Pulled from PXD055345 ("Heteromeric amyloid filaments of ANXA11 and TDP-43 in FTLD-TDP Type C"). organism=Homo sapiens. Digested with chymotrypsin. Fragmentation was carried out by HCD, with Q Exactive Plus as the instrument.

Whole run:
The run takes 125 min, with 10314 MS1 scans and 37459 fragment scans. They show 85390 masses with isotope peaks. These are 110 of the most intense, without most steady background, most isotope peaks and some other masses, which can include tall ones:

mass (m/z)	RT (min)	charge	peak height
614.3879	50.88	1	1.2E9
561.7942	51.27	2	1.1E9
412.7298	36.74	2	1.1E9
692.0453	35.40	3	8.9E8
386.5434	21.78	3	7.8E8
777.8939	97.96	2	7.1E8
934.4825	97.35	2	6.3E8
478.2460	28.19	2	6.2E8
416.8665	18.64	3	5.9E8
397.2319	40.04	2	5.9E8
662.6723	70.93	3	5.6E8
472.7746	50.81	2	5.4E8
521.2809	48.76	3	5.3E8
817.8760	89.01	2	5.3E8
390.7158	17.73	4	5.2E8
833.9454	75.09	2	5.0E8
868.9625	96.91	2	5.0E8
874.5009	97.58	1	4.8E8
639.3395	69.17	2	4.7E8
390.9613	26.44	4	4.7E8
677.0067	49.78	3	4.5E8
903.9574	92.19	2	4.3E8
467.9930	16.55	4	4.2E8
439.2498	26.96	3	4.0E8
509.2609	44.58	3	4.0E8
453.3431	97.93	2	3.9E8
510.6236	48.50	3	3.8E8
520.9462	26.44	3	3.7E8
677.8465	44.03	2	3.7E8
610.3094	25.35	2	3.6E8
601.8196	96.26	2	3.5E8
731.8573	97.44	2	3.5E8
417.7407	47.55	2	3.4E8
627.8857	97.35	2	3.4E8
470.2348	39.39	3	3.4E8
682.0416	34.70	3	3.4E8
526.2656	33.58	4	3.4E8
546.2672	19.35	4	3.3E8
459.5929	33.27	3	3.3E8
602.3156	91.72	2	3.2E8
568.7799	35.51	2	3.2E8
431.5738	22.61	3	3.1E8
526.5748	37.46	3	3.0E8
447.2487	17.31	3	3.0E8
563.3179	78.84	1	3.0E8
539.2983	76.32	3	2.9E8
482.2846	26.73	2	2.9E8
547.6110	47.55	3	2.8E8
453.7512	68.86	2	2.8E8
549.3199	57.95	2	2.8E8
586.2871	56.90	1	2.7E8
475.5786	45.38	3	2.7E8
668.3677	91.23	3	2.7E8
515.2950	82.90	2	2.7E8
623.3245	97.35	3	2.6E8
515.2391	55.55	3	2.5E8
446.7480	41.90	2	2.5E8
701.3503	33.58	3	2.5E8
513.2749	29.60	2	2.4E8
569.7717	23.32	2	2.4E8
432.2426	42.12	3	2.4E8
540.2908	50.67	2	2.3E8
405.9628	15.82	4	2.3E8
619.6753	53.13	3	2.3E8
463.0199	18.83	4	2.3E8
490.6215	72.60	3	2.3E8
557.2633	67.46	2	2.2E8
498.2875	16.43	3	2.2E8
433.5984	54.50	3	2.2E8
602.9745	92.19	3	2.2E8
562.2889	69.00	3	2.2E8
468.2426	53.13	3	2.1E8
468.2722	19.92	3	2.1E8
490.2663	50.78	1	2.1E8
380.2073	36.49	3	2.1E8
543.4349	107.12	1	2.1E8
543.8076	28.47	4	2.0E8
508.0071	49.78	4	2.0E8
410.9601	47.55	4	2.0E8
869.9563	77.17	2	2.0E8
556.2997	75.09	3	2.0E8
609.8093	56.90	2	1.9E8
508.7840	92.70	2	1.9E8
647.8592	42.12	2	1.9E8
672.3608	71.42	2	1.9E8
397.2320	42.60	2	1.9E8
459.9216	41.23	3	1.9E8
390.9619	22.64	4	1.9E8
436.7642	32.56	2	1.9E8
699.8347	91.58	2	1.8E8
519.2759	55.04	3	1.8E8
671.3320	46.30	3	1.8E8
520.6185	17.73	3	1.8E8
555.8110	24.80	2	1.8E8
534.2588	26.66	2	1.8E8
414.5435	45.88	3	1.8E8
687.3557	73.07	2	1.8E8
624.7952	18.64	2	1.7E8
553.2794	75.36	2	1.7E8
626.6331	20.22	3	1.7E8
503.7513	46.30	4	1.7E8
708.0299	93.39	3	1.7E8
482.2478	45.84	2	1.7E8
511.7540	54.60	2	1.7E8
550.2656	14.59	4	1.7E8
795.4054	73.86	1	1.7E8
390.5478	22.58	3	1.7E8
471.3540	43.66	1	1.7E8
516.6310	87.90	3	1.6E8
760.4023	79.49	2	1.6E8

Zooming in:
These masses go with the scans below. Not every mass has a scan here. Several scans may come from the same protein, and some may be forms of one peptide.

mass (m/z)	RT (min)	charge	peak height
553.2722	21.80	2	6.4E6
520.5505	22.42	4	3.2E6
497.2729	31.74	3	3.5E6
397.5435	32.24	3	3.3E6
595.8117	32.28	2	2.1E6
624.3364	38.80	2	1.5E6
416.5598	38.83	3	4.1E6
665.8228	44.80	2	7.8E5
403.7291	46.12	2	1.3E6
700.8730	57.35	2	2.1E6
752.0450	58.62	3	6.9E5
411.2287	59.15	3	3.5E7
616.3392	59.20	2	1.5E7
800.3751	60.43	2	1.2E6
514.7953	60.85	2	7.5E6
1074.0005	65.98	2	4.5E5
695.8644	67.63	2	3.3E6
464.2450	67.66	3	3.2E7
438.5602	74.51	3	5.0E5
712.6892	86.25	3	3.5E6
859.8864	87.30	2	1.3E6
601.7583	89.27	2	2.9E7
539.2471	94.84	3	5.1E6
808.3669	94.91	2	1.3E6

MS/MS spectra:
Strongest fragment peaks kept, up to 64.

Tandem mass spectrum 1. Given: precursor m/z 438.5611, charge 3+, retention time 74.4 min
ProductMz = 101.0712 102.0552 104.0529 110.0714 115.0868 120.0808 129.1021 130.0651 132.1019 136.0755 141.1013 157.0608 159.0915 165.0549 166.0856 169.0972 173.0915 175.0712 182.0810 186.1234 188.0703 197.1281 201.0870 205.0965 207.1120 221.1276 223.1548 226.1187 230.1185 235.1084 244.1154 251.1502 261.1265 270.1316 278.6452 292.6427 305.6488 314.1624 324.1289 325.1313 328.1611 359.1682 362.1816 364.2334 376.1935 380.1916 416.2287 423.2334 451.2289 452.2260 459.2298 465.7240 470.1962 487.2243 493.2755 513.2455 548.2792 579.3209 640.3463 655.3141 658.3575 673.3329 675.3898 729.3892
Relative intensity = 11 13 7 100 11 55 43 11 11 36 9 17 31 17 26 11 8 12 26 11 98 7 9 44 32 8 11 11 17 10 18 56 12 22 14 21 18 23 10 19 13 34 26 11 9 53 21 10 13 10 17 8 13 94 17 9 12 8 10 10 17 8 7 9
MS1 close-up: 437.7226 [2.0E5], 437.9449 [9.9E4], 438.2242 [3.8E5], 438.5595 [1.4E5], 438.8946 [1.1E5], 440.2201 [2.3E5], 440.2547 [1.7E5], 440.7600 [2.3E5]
Annotated peaks:
m/z 101.07: imm Q
m/z 102.06: imm E
m/z 110.07: imm H
m/z 120.08: imm F
m/z 166.09: y1
m/z 175.07: a2
m/z 235.11: b4-H2O^2
m/z 244.12: b4^2
m/z 292.64: b5^2
m/z 328.16: b6^2
m/z 359.17: b3
m/z 362.18: internal-ELH-H2O
m/z 364.23: internal-LHL
m/z 380.19: internal-ELH
m/z 416.23: y3
m/z 451.23: internal-AELH
m/z 459.23: a4
m/z 470.20: b4-NH3
m/z 487.22: b4
m/z 493.28: internal-ELHL
m/z 548.28: internal-PAELH
m/z 640.35: y5-H2O
m/z 655.31: b6
m/z 658.36: y5
m/z 729.39: y6
Match: SDRQPAELHLF selected as M+1
Chance of being right: 0.99
Competing matches: none close

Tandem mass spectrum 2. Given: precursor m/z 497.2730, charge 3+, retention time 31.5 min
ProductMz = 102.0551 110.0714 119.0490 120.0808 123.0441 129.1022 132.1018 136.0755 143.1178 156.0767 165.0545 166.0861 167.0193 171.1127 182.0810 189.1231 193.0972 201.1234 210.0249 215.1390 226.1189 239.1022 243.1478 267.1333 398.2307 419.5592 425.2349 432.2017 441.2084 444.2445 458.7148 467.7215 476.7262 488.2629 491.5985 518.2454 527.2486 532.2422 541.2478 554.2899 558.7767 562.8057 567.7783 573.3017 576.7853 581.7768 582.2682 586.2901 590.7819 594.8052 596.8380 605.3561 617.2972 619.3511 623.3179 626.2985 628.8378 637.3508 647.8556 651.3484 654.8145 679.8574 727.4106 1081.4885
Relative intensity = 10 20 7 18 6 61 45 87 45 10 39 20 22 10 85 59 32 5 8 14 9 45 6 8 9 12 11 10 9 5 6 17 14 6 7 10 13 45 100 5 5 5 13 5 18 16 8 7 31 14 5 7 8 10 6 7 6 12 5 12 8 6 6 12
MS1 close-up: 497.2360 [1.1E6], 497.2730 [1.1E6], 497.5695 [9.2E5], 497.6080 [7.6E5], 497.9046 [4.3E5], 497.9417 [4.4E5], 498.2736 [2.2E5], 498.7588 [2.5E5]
Annotated peaks:
m/z 102.06: imm E
m/z 132.10: y1
m/z 171.11: y2-H2O
m/z 189.12: y2
m/z 226.12: b2-NH3
m/z 243.15: b2
m/z 491.60: p-NH3^3
m/z 586.29: b10-NH3^2
m/z 594.81: b10^2
m/z 617.30: y6-H2O
m/z 651.35: b11^2
m/z 679.86: b12^2
m/z 727.41: b6
Match: KNKLENKM[Oxidation]EGIGL
Chance of being right: 0.99
Competing matches: none close

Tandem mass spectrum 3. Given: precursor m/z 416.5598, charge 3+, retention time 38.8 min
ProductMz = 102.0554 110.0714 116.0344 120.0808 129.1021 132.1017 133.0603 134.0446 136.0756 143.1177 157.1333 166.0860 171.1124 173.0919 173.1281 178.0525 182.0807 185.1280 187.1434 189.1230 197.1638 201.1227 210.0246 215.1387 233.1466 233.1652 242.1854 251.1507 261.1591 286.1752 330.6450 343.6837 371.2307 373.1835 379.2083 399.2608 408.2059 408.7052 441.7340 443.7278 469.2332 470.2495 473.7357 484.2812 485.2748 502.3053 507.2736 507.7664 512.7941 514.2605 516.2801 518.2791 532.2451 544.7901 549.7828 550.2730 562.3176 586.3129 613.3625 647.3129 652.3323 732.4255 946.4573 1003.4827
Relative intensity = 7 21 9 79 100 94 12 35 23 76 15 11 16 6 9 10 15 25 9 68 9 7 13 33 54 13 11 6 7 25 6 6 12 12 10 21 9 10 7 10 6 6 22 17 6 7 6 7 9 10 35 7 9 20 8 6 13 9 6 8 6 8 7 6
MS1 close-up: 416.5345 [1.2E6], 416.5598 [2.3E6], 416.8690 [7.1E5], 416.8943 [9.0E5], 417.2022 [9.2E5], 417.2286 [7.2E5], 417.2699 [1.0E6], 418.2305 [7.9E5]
Relative to scan 2, this peptide measures about 242.14 Da lighter. Shared peaks include scan 2's y1 and y2. Shifted by that mass, divided by the ion's charge: that scan's b6 to 485.27 (b4 here), b10^2 to 473.74 (b8^2 here).
Annotated peaks:
m/z 102.06: imm E
m/z 132.10: y1
m/z 171.11: y2-H2O
m/z 189.12: y2
m/z 242.19: b2
m/z 371.23: b3
m/z 473.74: b8^2
m/z 485.27: b4
m/z 549.78: b10-H2O^2
m/z 550.27: b10-NH3^2
m/z 613.36: b5
m/z 946.46: b8
Match: KLENKM[Oxidation]EGIGL
Chance of being right: 0.99
Competing matches: none close

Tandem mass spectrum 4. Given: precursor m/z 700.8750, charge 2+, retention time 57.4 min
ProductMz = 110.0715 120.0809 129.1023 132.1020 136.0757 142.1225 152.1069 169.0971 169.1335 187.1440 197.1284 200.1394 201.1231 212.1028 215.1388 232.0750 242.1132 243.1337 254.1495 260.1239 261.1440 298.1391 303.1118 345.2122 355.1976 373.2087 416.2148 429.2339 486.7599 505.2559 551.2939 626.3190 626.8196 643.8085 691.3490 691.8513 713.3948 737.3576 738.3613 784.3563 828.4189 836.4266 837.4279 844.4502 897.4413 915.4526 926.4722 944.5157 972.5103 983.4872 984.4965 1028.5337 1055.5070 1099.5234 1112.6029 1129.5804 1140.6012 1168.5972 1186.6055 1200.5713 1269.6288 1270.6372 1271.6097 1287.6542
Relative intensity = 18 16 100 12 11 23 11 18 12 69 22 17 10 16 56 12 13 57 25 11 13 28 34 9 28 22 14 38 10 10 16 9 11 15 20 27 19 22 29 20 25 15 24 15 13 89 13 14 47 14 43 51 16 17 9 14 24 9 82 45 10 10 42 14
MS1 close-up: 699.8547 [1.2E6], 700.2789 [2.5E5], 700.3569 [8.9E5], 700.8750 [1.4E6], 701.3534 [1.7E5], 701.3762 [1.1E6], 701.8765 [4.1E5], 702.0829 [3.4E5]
Annotated peaks:
m/z 132.10: y1
m/z 169.10: internal-PA
m/z 187.14: a2
m/z 197.13: b2-H2O
m/z 201.12: internal-LS
m/z 215.14: b2
m/z 242.11: internal-TGT-H2O
m/z 243.13: y2-H2O
m/z 254.15: b3-H2O
m/z 260.12: internal-TGT
m/z 261.14: y2
m/z 298.14: internal-PAE
m/z 345.21: a4
m/z 355.20: b4-H2O
m/z 373.21: b4
m/z 429.23: y4
m/z 486.76: b9^2
m/z 626.32: b12-H2O^2
m/z 626.82: b12-H2O^2 iso1
m/z 713.39: y6
m/z 828.42: y7
m/z 844.45: b8
m/z 897.44: y8-H2O
m/z 915.45: y8
m/z 944.52: a9
m/z 972.51: b9
m/z 1028.53: y9
m/z 1112.60: a11
m/z 1129.58: y10
m/z 1140.60: b11
m/z 1168.60: y11-H2O
m/z 1186.61: y11
m/z 1270.64: y12-NH3
m/z 1287.65: y12
Match: LTGTLSDRQPAEL
Chance of being right: 0.99
Competing matches: none close

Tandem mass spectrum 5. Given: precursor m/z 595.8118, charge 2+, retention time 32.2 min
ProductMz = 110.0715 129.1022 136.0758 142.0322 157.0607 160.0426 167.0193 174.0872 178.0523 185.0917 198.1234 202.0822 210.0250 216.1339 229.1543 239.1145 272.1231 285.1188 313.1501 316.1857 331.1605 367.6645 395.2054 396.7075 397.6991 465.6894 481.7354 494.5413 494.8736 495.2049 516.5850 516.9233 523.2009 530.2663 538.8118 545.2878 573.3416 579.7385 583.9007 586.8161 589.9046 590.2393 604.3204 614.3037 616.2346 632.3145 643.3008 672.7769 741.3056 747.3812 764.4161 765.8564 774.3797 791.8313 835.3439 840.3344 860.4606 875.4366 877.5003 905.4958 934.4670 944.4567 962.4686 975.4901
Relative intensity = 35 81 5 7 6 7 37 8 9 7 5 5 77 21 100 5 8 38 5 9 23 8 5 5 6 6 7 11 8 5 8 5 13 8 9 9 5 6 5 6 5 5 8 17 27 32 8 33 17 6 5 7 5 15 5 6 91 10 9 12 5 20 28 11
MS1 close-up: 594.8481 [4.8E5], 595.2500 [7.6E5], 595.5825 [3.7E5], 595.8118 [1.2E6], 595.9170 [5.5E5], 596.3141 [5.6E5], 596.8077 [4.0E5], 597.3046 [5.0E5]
Annotated peaks:
m/z 136.08: imm Y
m/z 198.12: b2-H2O
m/z 216.13: b2
m/z 229.15: y2
m/z 313.15: b3-H2O
m/z 316.19: y3
m/z 331.16: b3
m/z 481.74: b9^2
m/z 530.27: b10^2
m/z 632.31: internal-PRYGAS
m/z 747.38: b6
m/z 860.46: y8
m/z 875.44: b8
m/z 934.47: a9
m/z 944.46: b9-H2O
m/z 962.47: b9
m/z 975.49: y9
Match: SKDPRYGASPL
Chance of being right: 0.99
Competing matches: none close

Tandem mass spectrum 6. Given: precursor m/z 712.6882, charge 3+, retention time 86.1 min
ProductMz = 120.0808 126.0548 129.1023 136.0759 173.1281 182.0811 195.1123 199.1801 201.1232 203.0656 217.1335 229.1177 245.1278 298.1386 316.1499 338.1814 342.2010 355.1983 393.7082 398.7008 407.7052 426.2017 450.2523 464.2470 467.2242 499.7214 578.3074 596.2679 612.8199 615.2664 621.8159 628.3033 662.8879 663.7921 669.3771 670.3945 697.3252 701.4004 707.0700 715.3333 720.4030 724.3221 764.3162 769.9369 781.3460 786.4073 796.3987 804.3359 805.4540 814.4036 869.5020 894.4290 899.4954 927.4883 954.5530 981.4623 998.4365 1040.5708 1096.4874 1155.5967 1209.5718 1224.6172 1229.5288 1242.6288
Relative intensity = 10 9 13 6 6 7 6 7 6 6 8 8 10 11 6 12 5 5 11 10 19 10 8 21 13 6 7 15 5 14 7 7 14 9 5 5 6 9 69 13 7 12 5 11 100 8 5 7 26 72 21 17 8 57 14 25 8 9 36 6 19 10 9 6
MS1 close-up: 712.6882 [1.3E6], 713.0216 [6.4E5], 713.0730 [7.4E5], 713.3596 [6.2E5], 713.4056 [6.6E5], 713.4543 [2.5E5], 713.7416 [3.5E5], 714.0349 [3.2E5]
Annotated peaks:
m/z 136.08: imm Y
m/z 173.13: internal-SL-CO
m/z 182.08: y1
m/z 201.12: internal-SL
m/z 203.07: internal-DS
m/z 229.12: internal-ID
m/z 298.14: internal-IDS-H2O
m/z 316.15: internal-IDS
m/z 338.18: y2
m/z 342.20: internal-IID
m/z 398.70: b8-H2O^2
m/z 407.71: b8^2
m/z 464.25: b9^2
m/z 467.22: y3
m/z 578.31: b11^2
m/z 596.27: y4
m/z 621.82: b12^2
m/z 628.30: b6
m/z 697.33: b7-H2O
m/z 715.33: b7
m/z 724.32: y5
m/z 764.32: y6-NH3
m/z 781.35: y6
m/z 786.41: a8
m/z 796.40: b8-H2O
m/z 814.40: b8
m/z 894.43: y7
m/z 899.50: a9
m/z 927.49: b9
m/z 981.46: y8
m/z 1040.57: b10
m/z 1096.49: y9
m/z 1155.60: b11
m/z 1209.57: y10
m/z 1224.62: b12-H2O
m/z 1242.63: b12
Match: TGRTPDSVIIDSLGQEERY
Chance of being right: 0.99
Competing matches: none close

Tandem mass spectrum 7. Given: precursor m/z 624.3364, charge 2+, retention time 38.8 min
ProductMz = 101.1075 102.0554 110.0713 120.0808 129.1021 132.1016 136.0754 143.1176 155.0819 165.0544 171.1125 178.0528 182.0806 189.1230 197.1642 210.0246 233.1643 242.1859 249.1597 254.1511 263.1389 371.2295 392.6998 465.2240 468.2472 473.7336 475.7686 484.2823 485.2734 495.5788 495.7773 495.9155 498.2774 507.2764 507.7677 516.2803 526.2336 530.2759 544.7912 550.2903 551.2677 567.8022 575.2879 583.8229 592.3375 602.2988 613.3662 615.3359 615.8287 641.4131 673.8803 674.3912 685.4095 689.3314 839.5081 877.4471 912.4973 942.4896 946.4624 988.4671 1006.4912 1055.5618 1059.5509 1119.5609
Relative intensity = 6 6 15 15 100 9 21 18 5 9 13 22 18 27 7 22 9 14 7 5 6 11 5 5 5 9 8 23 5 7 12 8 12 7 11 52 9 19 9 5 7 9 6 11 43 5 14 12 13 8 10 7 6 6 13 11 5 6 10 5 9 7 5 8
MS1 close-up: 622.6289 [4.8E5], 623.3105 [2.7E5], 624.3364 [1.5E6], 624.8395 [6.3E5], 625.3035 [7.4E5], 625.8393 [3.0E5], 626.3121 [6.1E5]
The same neutral mass as scan 3, in a different charge state and at about the same time. The peaks in common include that scan's b2, b3, b4, b5, b8, b8^2, y1 and y2.
Annotated peaks:
m/z 101.11: a1
m/z 102.06: imm E
m/z 132.10: y1
m/z 171.11: y2-H2O
m/z 189.12: y2
m/z 242.19: b2
m/z 371.23: b3
m/z 465.22: b8-NH3^2
m/z 468.25: b4-NH3
m/z 473.73: b8^2
m/z 485.27: b4
m/z 530.28: b9^2
m/z 592.34: p-CH4SO^2
m/z 613.37: b5
m/z 615.34: p-H2O^2
m/z 615.83: p-NH3^2
m/z 877.45: y8
m/z 942.49: y9-CH4SO
m/z 946.46: b8
m/z 988.47: y9-H2O
m/z 1006.49: y9
m/z 1059.55: b9
m/z 1119.56: y10
Match: KLENKM[Oxidation]EGIGL
Chance of being right: 0.99
Competing matches: none close

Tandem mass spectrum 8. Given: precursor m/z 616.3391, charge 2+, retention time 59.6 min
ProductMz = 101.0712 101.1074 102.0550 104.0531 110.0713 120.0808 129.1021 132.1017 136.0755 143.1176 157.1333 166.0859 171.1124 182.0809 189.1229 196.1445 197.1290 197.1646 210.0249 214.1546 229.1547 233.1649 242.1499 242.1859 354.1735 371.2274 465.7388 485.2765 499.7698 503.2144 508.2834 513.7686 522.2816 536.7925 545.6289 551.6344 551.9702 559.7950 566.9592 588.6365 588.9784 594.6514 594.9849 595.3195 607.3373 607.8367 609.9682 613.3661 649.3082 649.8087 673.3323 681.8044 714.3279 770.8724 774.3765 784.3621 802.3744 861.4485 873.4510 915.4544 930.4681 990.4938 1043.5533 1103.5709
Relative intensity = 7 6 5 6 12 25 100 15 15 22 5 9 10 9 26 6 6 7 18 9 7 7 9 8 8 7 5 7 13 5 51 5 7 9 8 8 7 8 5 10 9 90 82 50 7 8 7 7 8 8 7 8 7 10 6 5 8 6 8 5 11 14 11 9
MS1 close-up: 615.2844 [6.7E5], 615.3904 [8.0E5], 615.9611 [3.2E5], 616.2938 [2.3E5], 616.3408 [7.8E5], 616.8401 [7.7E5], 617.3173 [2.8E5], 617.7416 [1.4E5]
Against scan 3, this peptide measures about 15.99 Da lighter. The peaks in common include that scan's b2, b3, b4, b5, y1 and y2. Moved by the same mass, divided by the ion's charge: that scan's b8 to 930.47, b8^2 to 465.74.
Annotated peaks:
m/z 101.11: a1
m/z 102.06: imm E
m/z 104.05: imm M
m/z 132.10: y1
m/z 171.11: y2-H2O
m/z 189.12: y2
m/z 242.19: b2
m/z 371.23: b3
m/z 465.74: b8^2
m/z 485.28: b4
m/z 513.77: b9-NH3^2
m/z 522.28: b9^2
m/z 607.34: p-H2O^2
m/z 607.84: p-H2O^2 iso1
m/z 613.37: b5
m/z 861.45: y8
m/z 873.45: b7
m/z 930.47: b8
m/z 990.49: y9
m/z 1043.55: b9
m/z 1103.57: y10
Match: KLENKMEGIGL
Chance of being right: 0.99
Competing matches: none close

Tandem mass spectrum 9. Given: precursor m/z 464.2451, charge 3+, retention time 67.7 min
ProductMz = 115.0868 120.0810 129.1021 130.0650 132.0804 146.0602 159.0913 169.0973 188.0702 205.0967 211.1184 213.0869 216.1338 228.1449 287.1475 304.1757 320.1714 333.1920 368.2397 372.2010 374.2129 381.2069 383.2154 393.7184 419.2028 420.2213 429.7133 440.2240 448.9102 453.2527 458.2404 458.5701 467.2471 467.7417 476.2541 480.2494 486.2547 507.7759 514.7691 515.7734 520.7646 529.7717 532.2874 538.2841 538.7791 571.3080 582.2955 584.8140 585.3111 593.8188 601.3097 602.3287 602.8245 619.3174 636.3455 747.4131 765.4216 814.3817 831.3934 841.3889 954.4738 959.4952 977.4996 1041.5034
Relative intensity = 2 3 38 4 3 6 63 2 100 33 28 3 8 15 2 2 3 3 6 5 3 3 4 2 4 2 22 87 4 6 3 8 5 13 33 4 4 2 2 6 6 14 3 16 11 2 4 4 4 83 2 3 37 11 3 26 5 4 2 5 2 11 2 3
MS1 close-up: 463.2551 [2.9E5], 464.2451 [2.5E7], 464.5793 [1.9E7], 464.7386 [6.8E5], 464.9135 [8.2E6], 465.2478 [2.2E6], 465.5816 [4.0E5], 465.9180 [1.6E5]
Annotated peaks:
m/z 120.08: imm F
m/z 159.09: imm W
m/z 205.10: y1
m/z 211.12: b2-NH3
m/z 213.09: internal-PD
m/z 216.13: internal-SK
m/z 228.14: b2
m/z 304.18: internal-FR
m/z 333.19: y2
m/z 372.20: b6^2
m/z 393.72: y6-H2O^2
m/z 419.20: internal-DFR
m/z 420.22: y3
m/z 429.71: b7^2
m/z 440.22: b4
m/z 458.24: p-H2O^3
m/z 458.57: p-NH3^3
m/z 467.25: y7-H2O^2
m/z 467.74: y7-NH3^2
m/z 476.25: y7^2
m/z 486.25: b8^2
m/z 520.76: b9-H2O^2
m/z 529.77: b9^2
m/z 532.29: internal-FRDI
m/z 582.30: y9^2
m/z 584.81: b10-H2O^2
m/z 585.31: b10-NH3^2
m/z 593.82: b10^2
m/z 841.39: b7-NH3
m/z 954.47: b8-NH3
m/z 1041.50: b9-NH3
Match: ARPDFRDISKW
Chance of being right: 0.99
Competing matches: none close

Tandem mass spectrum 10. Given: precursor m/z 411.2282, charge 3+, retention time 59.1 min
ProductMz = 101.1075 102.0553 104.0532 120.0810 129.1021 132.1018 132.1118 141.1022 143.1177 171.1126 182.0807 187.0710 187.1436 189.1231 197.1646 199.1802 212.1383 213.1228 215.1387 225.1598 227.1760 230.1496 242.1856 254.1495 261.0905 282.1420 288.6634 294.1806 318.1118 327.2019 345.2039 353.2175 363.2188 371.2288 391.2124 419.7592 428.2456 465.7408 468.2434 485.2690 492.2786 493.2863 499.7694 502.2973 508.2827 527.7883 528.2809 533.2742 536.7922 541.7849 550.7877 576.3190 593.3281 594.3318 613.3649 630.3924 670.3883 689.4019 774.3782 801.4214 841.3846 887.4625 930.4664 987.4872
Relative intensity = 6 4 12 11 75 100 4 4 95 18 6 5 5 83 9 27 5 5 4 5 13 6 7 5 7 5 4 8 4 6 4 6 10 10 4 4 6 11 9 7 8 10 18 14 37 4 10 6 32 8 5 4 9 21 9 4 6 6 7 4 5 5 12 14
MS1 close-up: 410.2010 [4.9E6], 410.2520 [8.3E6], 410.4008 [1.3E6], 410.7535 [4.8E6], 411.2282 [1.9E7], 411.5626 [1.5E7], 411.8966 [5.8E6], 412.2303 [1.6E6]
Same neutral mass as scan 8, in a different charge state. Shared peaks include scan 8's b2, b3, b4, b5, b8, b8^2, y1 and y2.
Annotated peaks:
m/z 101.11: a1
m/z 102.06: imm E
m/z 104.05: imm M
m/z 132.10: y1
m/z 171.11: y2-H2O
m/z 189.12: y2
m/z 225.16: b2-NH3
m/z 242.19: b2
m/z 318.11: internal-MEG
m/z 353.22: b3-H2O
m/z 371.23: b3
m/z 465.74: b8^2
m/z 468.24: b4-NH3
m/z 485.27: b4
m/z 541.78: b10-H2O^2
m/z 550.79: b10^2
m/z 613.36: b5
m/z 930.47: b8
Match: KLENKMEGIGL
Chance of being right: 0.99
Competing matches: none close

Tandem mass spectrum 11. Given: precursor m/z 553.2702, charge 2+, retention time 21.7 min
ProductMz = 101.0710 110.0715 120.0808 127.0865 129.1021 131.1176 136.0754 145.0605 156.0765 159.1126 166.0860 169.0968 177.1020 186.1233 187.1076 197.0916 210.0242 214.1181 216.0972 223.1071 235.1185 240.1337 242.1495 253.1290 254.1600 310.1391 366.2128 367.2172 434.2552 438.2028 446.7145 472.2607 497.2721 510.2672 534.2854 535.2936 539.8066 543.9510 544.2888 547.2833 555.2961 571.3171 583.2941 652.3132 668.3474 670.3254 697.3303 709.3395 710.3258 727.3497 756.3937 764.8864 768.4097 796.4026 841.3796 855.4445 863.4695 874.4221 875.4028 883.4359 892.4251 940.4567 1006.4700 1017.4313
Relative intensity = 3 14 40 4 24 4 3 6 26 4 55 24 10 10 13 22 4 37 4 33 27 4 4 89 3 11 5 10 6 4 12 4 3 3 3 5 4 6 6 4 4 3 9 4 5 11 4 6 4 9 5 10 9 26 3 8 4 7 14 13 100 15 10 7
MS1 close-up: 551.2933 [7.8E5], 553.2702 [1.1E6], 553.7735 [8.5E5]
Annotated peaks:
m/z 101.07: imm Q
m/z 120.08: imm F
m/z 145.06: internal-SG
m/z 166.09: y1
m/z 186.12: a2
m/z 197.09: b2-NH3
m/z 214.12: b2
m/z 216.10: internal-SQ
m/z 223.11: y2
m/z 254.16: internal-PR
m/z 310.14: y3
m/z 446.71: y8^2
m/z 583.29: internal-PRNSQ
m/z 668.35: b6
m/z 670.33: internal-PRNSQS
m/z 768.41: a7
m/z 796.40: b7
m/z 855.44: a8
m/z 874.42: y8-H2O
m/z 875.40: y8-NH3
m/z 883.44: b8
m/z 892.43: y8
m/z 940.46: b9
m/z 1006.47: y9
Match: VNPRNSQSGF
Chance of being right: 0.99
Competing matches: none close

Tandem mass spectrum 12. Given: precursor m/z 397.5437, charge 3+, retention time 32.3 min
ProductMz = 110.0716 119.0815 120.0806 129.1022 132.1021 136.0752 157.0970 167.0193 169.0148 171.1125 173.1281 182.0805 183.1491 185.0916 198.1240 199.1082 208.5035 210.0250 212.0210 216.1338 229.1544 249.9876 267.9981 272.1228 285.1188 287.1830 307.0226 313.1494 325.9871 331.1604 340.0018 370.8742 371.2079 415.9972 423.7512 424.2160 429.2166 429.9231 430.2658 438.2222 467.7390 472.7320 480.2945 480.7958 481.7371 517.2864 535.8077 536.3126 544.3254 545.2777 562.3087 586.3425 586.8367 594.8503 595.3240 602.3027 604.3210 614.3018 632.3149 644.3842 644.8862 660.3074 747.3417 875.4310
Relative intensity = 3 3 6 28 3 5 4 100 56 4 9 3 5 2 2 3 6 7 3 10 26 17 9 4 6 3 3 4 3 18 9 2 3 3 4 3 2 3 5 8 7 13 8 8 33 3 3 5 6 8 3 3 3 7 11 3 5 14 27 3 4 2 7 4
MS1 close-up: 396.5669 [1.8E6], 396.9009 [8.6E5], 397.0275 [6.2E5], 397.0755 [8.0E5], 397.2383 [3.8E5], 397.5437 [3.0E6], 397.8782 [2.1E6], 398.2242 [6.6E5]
Same neutral mass as scan 5, at another charge and at about the same time. The peaks in common include that scan's b2, b3, b8, b9^2 and y2.
Annotated peaks:
m/z 132.10: y1
m/z 136.08: imm Y
m/z 198.12: b2-H2O
m/z 199.11: b2-NH3
m/z 216.13: b2
m/z 229.15: y2
m/z 313.15: b3-H2O
m/z 331.16: b3
m/z 429.22: b8-H2O^2
m/z 438.22: b8^2
m/z 472.73: b9-H2O^2
m/z 481.74: b9^2
m/z 545.28: internal-PRYGA
m/z 632.31: internal-PRYGAS
m/z 875.43: b8
Match: SKDPRYGASPL
Chance of being right: 0.99
Competing matches: none close

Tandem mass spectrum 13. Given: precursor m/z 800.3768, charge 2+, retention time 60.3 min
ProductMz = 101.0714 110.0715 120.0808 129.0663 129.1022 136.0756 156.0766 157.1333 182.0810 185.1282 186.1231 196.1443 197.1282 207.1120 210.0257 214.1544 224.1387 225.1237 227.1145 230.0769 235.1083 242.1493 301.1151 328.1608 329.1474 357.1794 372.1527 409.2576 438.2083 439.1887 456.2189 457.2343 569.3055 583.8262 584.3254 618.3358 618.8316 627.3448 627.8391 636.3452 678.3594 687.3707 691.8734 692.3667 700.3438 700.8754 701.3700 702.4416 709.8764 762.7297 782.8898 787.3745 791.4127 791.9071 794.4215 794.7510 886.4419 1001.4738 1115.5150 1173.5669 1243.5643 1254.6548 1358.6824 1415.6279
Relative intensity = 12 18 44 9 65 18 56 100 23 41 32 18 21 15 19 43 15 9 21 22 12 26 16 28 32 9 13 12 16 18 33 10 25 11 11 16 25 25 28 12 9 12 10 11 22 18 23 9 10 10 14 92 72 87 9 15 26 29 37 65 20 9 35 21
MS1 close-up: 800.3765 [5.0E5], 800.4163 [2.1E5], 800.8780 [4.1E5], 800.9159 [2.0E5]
Annotated peaks:
m/z 101.07: imm Q
m/z 110.07: imm H
m/z 129.07: internal-GA
m/z 156.08: y1
m/z 157.13: a2
m/z 185.13: b2
m/z 214.15: a3
m/z 224.14: b3-H2O
m/z 227.11: y2
m/z 230.08: internal-ND
m/z 242.15: b3
m/z 301.12: internal-AND
m/z 328.16: y3
m/z 329.15: internal-NDV
m/z 357.18: b4
m/z 438.21: y4-H2O
m/z 439.19: y4-NH3
m/z 456.22: y4
m/z 569.31: y5
m/z 700.34: y6
m/z 787.37: y7
m/z 886.44: y8
m/z 1001.47: y9
m/z 1115.52: y10
m/z 1243.56: y12
m/z 1415.63: y14
Match: AIGDGANDVSMIQTAH
Chance of being right: 0.99
Competing matches: none close

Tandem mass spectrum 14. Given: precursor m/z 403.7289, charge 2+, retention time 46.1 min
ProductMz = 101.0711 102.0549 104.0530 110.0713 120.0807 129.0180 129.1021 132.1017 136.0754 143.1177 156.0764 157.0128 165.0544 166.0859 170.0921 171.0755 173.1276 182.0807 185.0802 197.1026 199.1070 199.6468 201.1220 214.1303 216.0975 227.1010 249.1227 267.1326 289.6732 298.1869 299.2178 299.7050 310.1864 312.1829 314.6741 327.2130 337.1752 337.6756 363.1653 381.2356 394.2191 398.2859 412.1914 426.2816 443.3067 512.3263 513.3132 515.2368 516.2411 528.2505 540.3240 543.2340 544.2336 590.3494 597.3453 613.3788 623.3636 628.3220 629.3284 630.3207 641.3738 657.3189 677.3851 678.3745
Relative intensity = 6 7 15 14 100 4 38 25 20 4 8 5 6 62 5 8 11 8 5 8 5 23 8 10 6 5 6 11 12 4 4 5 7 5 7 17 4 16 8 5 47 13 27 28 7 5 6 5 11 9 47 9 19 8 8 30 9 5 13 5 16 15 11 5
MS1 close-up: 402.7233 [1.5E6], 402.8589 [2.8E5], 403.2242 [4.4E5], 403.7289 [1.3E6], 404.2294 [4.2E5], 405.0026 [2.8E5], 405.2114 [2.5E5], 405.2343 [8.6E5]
Annotated peaks:
m/z 120.08: imm F
m/z 166.09: y1
m/z 197.10: b2-NH3
m/z 214.13: b2
m/z 249.12: y2-H2O
m/z 267.13: y2
m/z 299.22: a3
m/z 310.19: b3-NH3
m/z 312.18: b6-H2O^2
m/z 327.21: b3
m/z 363.17: y3-H2O
m/z 398.29: a4
m/z 426.28: b4
m/z 512.33: a5
m/z 540.32: b5
m/z 613.38: a6
m/z 623.36: b6-H2O
m/z 641.37: b6
Match: GRLVNTF
Chance of being right: 0.85
Competing matches: none close

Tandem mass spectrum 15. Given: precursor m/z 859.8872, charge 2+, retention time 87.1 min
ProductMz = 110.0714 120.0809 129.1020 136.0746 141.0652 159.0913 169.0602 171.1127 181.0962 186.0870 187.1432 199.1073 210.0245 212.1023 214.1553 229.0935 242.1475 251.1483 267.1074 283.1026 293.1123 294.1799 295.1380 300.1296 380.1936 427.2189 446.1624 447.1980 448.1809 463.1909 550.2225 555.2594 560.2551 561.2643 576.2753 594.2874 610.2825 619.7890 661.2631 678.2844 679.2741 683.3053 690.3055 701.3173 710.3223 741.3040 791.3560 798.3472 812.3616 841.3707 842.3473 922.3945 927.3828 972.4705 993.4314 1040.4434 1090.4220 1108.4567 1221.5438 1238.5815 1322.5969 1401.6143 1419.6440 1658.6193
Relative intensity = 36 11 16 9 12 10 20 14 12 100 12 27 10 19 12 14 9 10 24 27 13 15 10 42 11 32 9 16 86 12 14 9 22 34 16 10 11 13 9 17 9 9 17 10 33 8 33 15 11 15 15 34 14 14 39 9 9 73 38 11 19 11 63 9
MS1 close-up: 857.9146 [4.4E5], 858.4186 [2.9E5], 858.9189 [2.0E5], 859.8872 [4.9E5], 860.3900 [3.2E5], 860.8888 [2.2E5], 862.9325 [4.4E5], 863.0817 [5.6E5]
Annotated peaks:
m/z 110.07: imm H
m/z 136.07: imm Y
m/z 169.06: b2-NH3
m/z 171.11: internal-PT-CO
m/z 181.10: internal-PT-H2O
m/z 186.09: b2
m/z 199.11: internal-PT
m/z 212.10: internal-NP
m/z 229.09: internal-NN
m/z 251.15: internal-IH
m/z 267.11: internal-HE
m/z 283.10: b3-NH3
m/z 293.11: y2-H2O
m/z 300.13: b3
m/z 380.19: internal-EIH
m/z 427.22: internal-PTLD
m/z 448.18: y3
m/z 561.26: y4
m/z 594.29: b6-NH3
m/z 690.31: y5
m/z 701.32: y12-H2O^2
m/z 710.32: y12^2
m/z 791.36: y6
m/z 922.39: y7
m/z 993.43: y8
m/z 1108.46: y9
m/z 1221.54: y10
m/z 1322.60: y11
m/z 1419.64: y12
Match: ANNPTLDAMTEIHEY
Chance of being right: 0.99
Competing matches: none close

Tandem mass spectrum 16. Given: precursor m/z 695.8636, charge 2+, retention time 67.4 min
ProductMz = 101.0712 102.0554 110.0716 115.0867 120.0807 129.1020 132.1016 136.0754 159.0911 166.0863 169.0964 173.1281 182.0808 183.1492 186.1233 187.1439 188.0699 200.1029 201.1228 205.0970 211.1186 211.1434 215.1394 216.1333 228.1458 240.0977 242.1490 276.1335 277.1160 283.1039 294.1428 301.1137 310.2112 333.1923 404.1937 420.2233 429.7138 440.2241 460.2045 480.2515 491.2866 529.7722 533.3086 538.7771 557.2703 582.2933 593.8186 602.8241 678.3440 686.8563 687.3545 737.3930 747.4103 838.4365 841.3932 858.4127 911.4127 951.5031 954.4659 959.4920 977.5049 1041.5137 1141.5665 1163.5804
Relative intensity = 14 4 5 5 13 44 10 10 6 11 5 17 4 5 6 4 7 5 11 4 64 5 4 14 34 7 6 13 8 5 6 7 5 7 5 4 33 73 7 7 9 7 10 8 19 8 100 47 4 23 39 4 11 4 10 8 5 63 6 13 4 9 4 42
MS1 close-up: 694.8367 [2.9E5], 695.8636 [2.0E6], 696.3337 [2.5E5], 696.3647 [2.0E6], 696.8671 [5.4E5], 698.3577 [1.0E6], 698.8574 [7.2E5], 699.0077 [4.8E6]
The same neutral mass as scan 9, at another charge and at about the same time. The peaks in common include that scan's b4, b7^2, b9^2, b10^2, y1, y2, y3 and y9^2.
Annotated peaks:
m/z 120.08: imm F
m/z 159.09: imm W
m/z 173.13: internal-IS-CO
m/z 201.12: internal-IS
m/z 205.10: y1
m/z 211.12: b2-NH3
m/z 216.13: internal-SK
m/z 228.15: b2
m/z 333.19: y2
m/z 420.22: y3
m/z 429.71: b7^2
m/z 440.22: b4
m/z 529.77: b9^2
m/z 533.31: y4
m/z 582.29: y9^2
m/z 593.82: b10^2
m/z 686.86: p-H2O^2
m/z 687.35: p-NH3^2
m/z 841.39: b7-NH3
m/z 858.41: b7
m/z 951.50: y7
m/z 1041.51: b9-NH3
m/z 1163.58: y9
Match: ARPDFRDISKW
Chance of being right: 0.99
Competing matches: none close

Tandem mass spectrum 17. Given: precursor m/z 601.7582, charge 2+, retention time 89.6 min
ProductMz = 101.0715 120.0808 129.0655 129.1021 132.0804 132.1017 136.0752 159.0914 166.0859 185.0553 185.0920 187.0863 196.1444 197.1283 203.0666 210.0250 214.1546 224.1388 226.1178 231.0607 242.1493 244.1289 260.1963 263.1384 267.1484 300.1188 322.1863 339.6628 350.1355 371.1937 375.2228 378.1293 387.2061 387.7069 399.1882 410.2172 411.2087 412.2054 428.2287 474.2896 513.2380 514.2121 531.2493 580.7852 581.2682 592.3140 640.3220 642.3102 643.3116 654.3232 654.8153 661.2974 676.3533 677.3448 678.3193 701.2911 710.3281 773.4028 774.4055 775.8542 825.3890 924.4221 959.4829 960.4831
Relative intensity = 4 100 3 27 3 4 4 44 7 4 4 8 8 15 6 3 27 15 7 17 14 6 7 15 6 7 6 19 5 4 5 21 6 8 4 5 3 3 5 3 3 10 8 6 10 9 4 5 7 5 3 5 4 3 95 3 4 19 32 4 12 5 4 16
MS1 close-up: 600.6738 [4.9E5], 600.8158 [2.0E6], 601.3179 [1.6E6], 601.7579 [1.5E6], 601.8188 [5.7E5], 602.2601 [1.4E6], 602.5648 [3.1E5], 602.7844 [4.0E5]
Annotated peaks:
m/z 120.08: imm F
m/z 166.09: y1
m/z 203.07: a2
m/z 231.06: b2
m/z 322.19: y2
m/z 339.66: y6^2
m/z 350.14: a3
m/z 378.13: b3
m/z 513.24: internal-PGSDR
m/z 581.27: y5
m/z 661.30: y6-NH3
m/z 678.32: y6
m/z 825.39: y7
Match: DDFFPGSDRF
Chance of being right: 0.99
Competing matches: none close
Probable second peptide in the scan: QLWPSDVDKL (2+), giving y1 132.10, b2 242.15, y2 260.20, y3 375.22, b3 428.23, y4 474.29, y6 676.35, y7 773.40, y8 959.48

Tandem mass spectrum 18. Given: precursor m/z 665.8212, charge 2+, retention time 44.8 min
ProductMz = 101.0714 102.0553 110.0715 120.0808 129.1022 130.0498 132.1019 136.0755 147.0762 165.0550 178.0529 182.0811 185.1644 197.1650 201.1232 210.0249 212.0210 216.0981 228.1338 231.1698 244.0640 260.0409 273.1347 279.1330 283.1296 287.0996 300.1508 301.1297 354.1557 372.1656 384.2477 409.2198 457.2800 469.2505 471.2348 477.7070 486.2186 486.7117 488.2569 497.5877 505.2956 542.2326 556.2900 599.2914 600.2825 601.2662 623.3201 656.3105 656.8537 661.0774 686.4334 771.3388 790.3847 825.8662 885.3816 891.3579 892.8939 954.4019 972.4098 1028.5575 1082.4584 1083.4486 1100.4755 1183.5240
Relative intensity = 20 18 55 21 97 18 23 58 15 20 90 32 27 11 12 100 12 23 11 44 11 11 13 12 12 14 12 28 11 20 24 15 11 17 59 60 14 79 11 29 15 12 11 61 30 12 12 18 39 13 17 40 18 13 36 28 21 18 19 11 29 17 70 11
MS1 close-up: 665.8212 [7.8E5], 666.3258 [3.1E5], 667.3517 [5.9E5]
Annotated peaks:
m/z 101.07: imm Q
m/z 110.07: imm H
m/z 132.10: y1
m/z 136.08: imm Y
m/z 216.10: internal-SQ
m/z 228.13: internal-VQ
m/z 231.17: y2
m/z 273.13: a2
m/z 287.10: internal-GDN
m/z 301.13: b2
m/z 354.16: b3-H2O
m/z 372.17: b3
m/z 471.23: b4
m/z 477.71: b9-H2O^2
m/z 486.71: b9^2
m/z 542.23: b10-NH3^2
m/z 599.29: b5
m/z 656.31: b6
m/z 771.34: b7
m/z 885.38: b8
m/z 954.40: b9-H2O
m/z 972.41: b9
m/z 1082.46: b10-H2O
m/z 1083.45: b10-NH3
m/z 1100.48: b10
Match: HYAVQGDNSQVL
Chance of being right: 0.99
Competing matches: none close

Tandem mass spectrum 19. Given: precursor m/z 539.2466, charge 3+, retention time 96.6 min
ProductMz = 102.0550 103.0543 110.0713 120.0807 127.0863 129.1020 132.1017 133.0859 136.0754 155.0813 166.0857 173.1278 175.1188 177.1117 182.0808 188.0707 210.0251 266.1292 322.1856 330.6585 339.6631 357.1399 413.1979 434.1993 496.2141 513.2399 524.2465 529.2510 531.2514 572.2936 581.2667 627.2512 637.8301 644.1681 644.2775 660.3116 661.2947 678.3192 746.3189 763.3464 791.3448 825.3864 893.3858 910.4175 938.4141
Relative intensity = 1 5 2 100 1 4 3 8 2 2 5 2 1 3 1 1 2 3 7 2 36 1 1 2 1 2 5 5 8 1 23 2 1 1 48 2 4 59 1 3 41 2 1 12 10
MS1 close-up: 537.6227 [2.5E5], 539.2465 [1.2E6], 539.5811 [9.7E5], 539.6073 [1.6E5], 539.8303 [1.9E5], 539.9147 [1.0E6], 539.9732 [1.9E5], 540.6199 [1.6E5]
Against scan 17, this peptide measures about 413.22 Da heavier. The peaks in common include scan 17's y1, y2, y5, y6, y6^2 and y7. Shifted by that mass: that scan's b2 to 644.28 (b5 here), b3 to 791.34 (b6 here).
Annotated peaks:
m/z 120.08: imm F
m/z 127.09: internal-PG-CO
m/z 155.08: internal-PG
m/z 166.09: y1
m/z 322.19: y2
m/z 330.66: y6-H2O^2
m/z 339.66: y6^2
m/z 357.14: internal-PGSD
m/z 413.20: y7^2
m/z 513.24: internal-PGSDR
m/z 524.25: y4
m/z 529.25: b4
m/z 581.27: y5
m/z 627.25: b5-NH3
m/z 644.28: b5
m/z 660.31: y6-H2O
m/z 661.29: y6-NH3
m/z 678.32: y6
m/z 763.35: a6
m/z 791.34: b6
m/z 825.39: y7
m/z 910.42: a7
m/z 938.41: b7
Match: RAWDDFFPGSDRF
Chance of being right: 0.99
Competing matches: none close

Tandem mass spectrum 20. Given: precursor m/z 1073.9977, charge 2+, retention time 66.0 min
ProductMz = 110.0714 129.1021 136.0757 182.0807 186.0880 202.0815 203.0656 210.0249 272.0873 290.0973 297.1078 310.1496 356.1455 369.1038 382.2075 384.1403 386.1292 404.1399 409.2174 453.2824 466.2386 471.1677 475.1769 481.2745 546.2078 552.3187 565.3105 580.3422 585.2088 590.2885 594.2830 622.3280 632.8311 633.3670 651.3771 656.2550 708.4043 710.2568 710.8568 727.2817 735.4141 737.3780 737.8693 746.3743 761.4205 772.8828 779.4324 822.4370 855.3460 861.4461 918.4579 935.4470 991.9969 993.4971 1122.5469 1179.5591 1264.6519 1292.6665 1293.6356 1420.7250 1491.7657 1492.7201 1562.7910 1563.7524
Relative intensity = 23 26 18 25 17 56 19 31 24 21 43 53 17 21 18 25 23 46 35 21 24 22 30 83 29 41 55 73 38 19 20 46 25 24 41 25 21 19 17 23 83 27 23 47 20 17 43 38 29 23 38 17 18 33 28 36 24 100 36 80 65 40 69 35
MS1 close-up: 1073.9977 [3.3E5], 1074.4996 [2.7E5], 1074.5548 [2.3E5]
Annotated peaks:
m/z 110.07: imm H
m/z 136.08: imm Y
m/z 182.08: y1
m/z 186.09: internal-AN
m/z 202.08: internal-NS
m/z 203.07: internal-SD
m/z 272.09: internal-SSD-H2O
m/z 290.10: internal-SSD
m/z 297.11: y2
m/z 310.15: b3
m/z 384.14: y3
m/z 404.14: internal-NSSD
m/z 409.22: b4
m/z 466.24: b5
m/z 471.17: y4
m/z 565.31: b6
m/z 585.21: y5
m/z 590.29: b13^2
m/z 622.33: b7
m/z 656.26: y6
m/z 710.26: y7-NH3
m/z 710.86: b15^2
m/z 727.28: y7
m/z 735.41: b8
m/z 737.38: b16-H2O^2
m/z 737.87: b16-NH3^2
m/z 746.37: b16^2
m/z 772.88: b17-H2O^2
m/z 822.44: b9
m/z 855.35: y8
m/z 861.45: b10-H2O
m/z 993.50: b11
m/z 1122.55: b12
m/z 1179.56: b13
m/z 1264.65: a14
m/z 1292.67: b14
m/z 1420.73: b15
m/z 1491.77: b16
m/z 1562.79: b17
Match: TAHVGVGISGNEGLQAANSSDY
Chance of being right: 0.99
Competing matches: none close

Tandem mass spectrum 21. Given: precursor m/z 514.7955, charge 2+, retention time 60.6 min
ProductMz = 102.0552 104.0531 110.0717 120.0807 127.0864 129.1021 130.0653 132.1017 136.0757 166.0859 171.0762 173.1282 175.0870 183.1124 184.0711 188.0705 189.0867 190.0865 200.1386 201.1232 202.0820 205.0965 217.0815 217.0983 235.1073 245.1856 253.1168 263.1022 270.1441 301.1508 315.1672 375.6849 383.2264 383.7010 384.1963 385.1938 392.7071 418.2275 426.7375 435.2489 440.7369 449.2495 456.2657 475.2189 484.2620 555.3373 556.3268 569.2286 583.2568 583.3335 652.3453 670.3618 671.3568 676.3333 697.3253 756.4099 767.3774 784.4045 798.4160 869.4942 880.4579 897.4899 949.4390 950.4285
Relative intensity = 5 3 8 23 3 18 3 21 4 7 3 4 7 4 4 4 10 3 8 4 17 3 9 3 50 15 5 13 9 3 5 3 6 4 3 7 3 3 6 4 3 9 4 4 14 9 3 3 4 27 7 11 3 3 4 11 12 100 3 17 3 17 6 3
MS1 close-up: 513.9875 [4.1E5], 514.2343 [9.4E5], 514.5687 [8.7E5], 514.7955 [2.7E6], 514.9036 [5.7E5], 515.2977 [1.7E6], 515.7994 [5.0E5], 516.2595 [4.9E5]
Annotated peaks:
m/z 132.10: y1
m/z 184.07: internal-SN-H2O
m/z 202.08: internal-SN
m/z 245.19: y2
m/z 301.15: internal-VSN
m/z 315.17: internal-SNL
m/z 383.70: b7-H2O^2
m/z 384.20: b7-NH3^2
m/z 385.19: b3
m/z 392.71: b7^2
m/z 440.74: b8-NH3^2
m/z 449.25: b8^2
m/z 456.27: a4
m/z 484.26: b4
m/z 555.34: a5
m/z 583.33: b5
m/z 652.35: b6-H2O
m/z 670.36: b6
m/z 756.41: a7
m/z 767.38: b7-NH3
m/z 784.40: b7
m/z 869.49: a8
m/z 880.46: b8-NH3
m/z 897.49: b8
Match: NNRVVSNLL
Chance of being right: 0.99
Competing matches: none close

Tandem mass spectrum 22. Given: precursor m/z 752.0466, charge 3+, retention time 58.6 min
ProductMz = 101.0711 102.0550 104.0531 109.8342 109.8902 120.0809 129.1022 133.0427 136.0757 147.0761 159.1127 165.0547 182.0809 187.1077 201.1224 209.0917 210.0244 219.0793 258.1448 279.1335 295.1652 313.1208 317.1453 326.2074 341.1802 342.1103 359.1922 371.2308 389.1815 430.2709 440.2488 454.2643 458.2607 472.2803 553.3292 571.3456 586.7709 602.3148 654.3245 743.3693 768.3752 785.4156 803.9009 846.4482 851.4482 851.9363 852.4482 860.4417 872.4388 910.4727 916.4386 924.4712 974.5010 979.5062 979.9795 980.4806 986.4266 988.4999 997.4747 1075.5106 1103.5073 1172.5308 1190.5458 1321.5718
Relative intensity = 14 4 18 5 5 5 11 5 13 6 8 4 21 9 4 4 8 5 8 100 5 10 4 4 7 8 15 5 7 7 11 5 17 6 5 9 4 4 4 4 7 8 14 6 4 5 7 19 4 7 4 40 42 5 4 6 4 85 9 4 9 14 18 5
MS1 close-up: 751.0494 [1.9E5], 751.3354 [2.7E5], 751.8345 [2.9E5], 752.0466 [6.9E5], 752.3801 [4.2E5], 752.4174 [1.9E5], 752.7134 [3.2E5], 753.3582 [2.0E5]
Annotated peaks:
m/z 101.07: imm Q
m/z 102.06: imm E
m/z 136.08: imm Y
m/z 182.08: y1
m/z 279.13: y2
m/z 389.18: y3-H2O
m/z 654.32: b12^2
m/z 768.38: b14^2
m/z 803.90: b15^2
m/z 851.94: b16-NH3^2
m/z 860.44: b16^2
m/z 924.47: b17^2
m/z 979.98: b18-NH3^2
m/z 980.48: b18-NH3^2 iso1
m/z 988.50: b18^2
m/z 997.47: b9
Match: SADRPNVQEPGRVEALQQPY
Chance of being right: 0.90
Competing matches: none close

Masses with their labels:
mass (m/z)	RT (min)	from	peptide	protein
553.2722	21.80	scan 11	VNPRNSQSGF	PLA2G6
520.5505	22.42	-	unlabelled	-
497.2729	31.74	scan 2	KNKLENKM[Oxidation]EGIGL	ARL6IP5
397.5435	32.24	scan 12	SKDPRYGASPL	PLA2G6
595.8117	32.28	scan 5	SKDPRYGASPL	PLA2G6
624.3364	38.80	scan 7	KLENKM[Oxidation]EGIGL	ARL6IP5
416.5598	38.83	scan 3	KLENKM[Oxidation]EGIGL	ARL6IP5
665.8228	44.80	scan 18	HYAVQGDNSQVL	PLA2G6
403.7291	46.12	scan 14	GRLVNTF	PLA2G6
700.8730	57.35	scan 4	LTGTLSDRQPAEL	PLA2G6
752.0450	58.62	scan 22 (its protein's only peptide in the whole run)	SADRPNVQEPGRVEALQQPY	NR1H2 (rests on one peptide)
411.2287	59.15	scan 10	KLENKMEGIGL	ARL6IP5
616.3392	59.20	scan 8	KLENKMEGIGL	ARL6IP5
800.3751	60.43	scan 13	AIGDGANDVSMIQTAH	ATP8A1
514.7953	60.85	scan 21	NNRVVSNLL	ARL6IP5
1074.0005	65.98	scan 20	TAHVGVGISGNEGLQAANSSDY	ATP8A1
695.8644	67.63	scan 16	ARPDFRDISKW	ARL6IP5
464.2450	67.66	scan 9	ARPDFRDISKW	ARL6IP5
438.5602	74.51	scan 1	SDRQPAELHLF selected as M+1	PLA2G6
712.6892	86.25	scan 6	TGRTPDSVIIDSLGQEERY	ATP8A1
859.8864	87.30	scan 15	ANNPTLDAMTEIHEY	PLA2G6
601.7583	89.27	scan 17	DDFFPGSDRF	ARL6IP5
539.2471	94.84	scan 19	RAWDDFFPGSDRF	ARL6IP5
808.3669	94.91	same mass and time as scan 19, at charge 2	RAWDDFFPGSDRF	ARL6IP5

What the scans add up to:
- Scans 1, 4, 5, 11, 12, 14, 15 and 18: 7 peptides of 85/88 kDa calcium-independent phospholipase A2 (PLA2G6, O60733). These scans cover residues 5-11, 60-69, 191-202, 281-291, 584-599 and 657-671 of its 806 residues.
- Scans 2, 3, 7, 8, 9, 10, 16, 17, 19 and 21: 6 peptides of PRA1 family protein 3 (ARL6IP5, O75915). These scans cover residues 9-41 and 145-157 of its 188 residues.
- Scans 6, 13 and 20: 3 peptides of Phospholipid-transporting ATPase IA (ATP8A1, Q9Y2Q0). These scans cover residues 523-541 and 798-832 of its 1164 residues.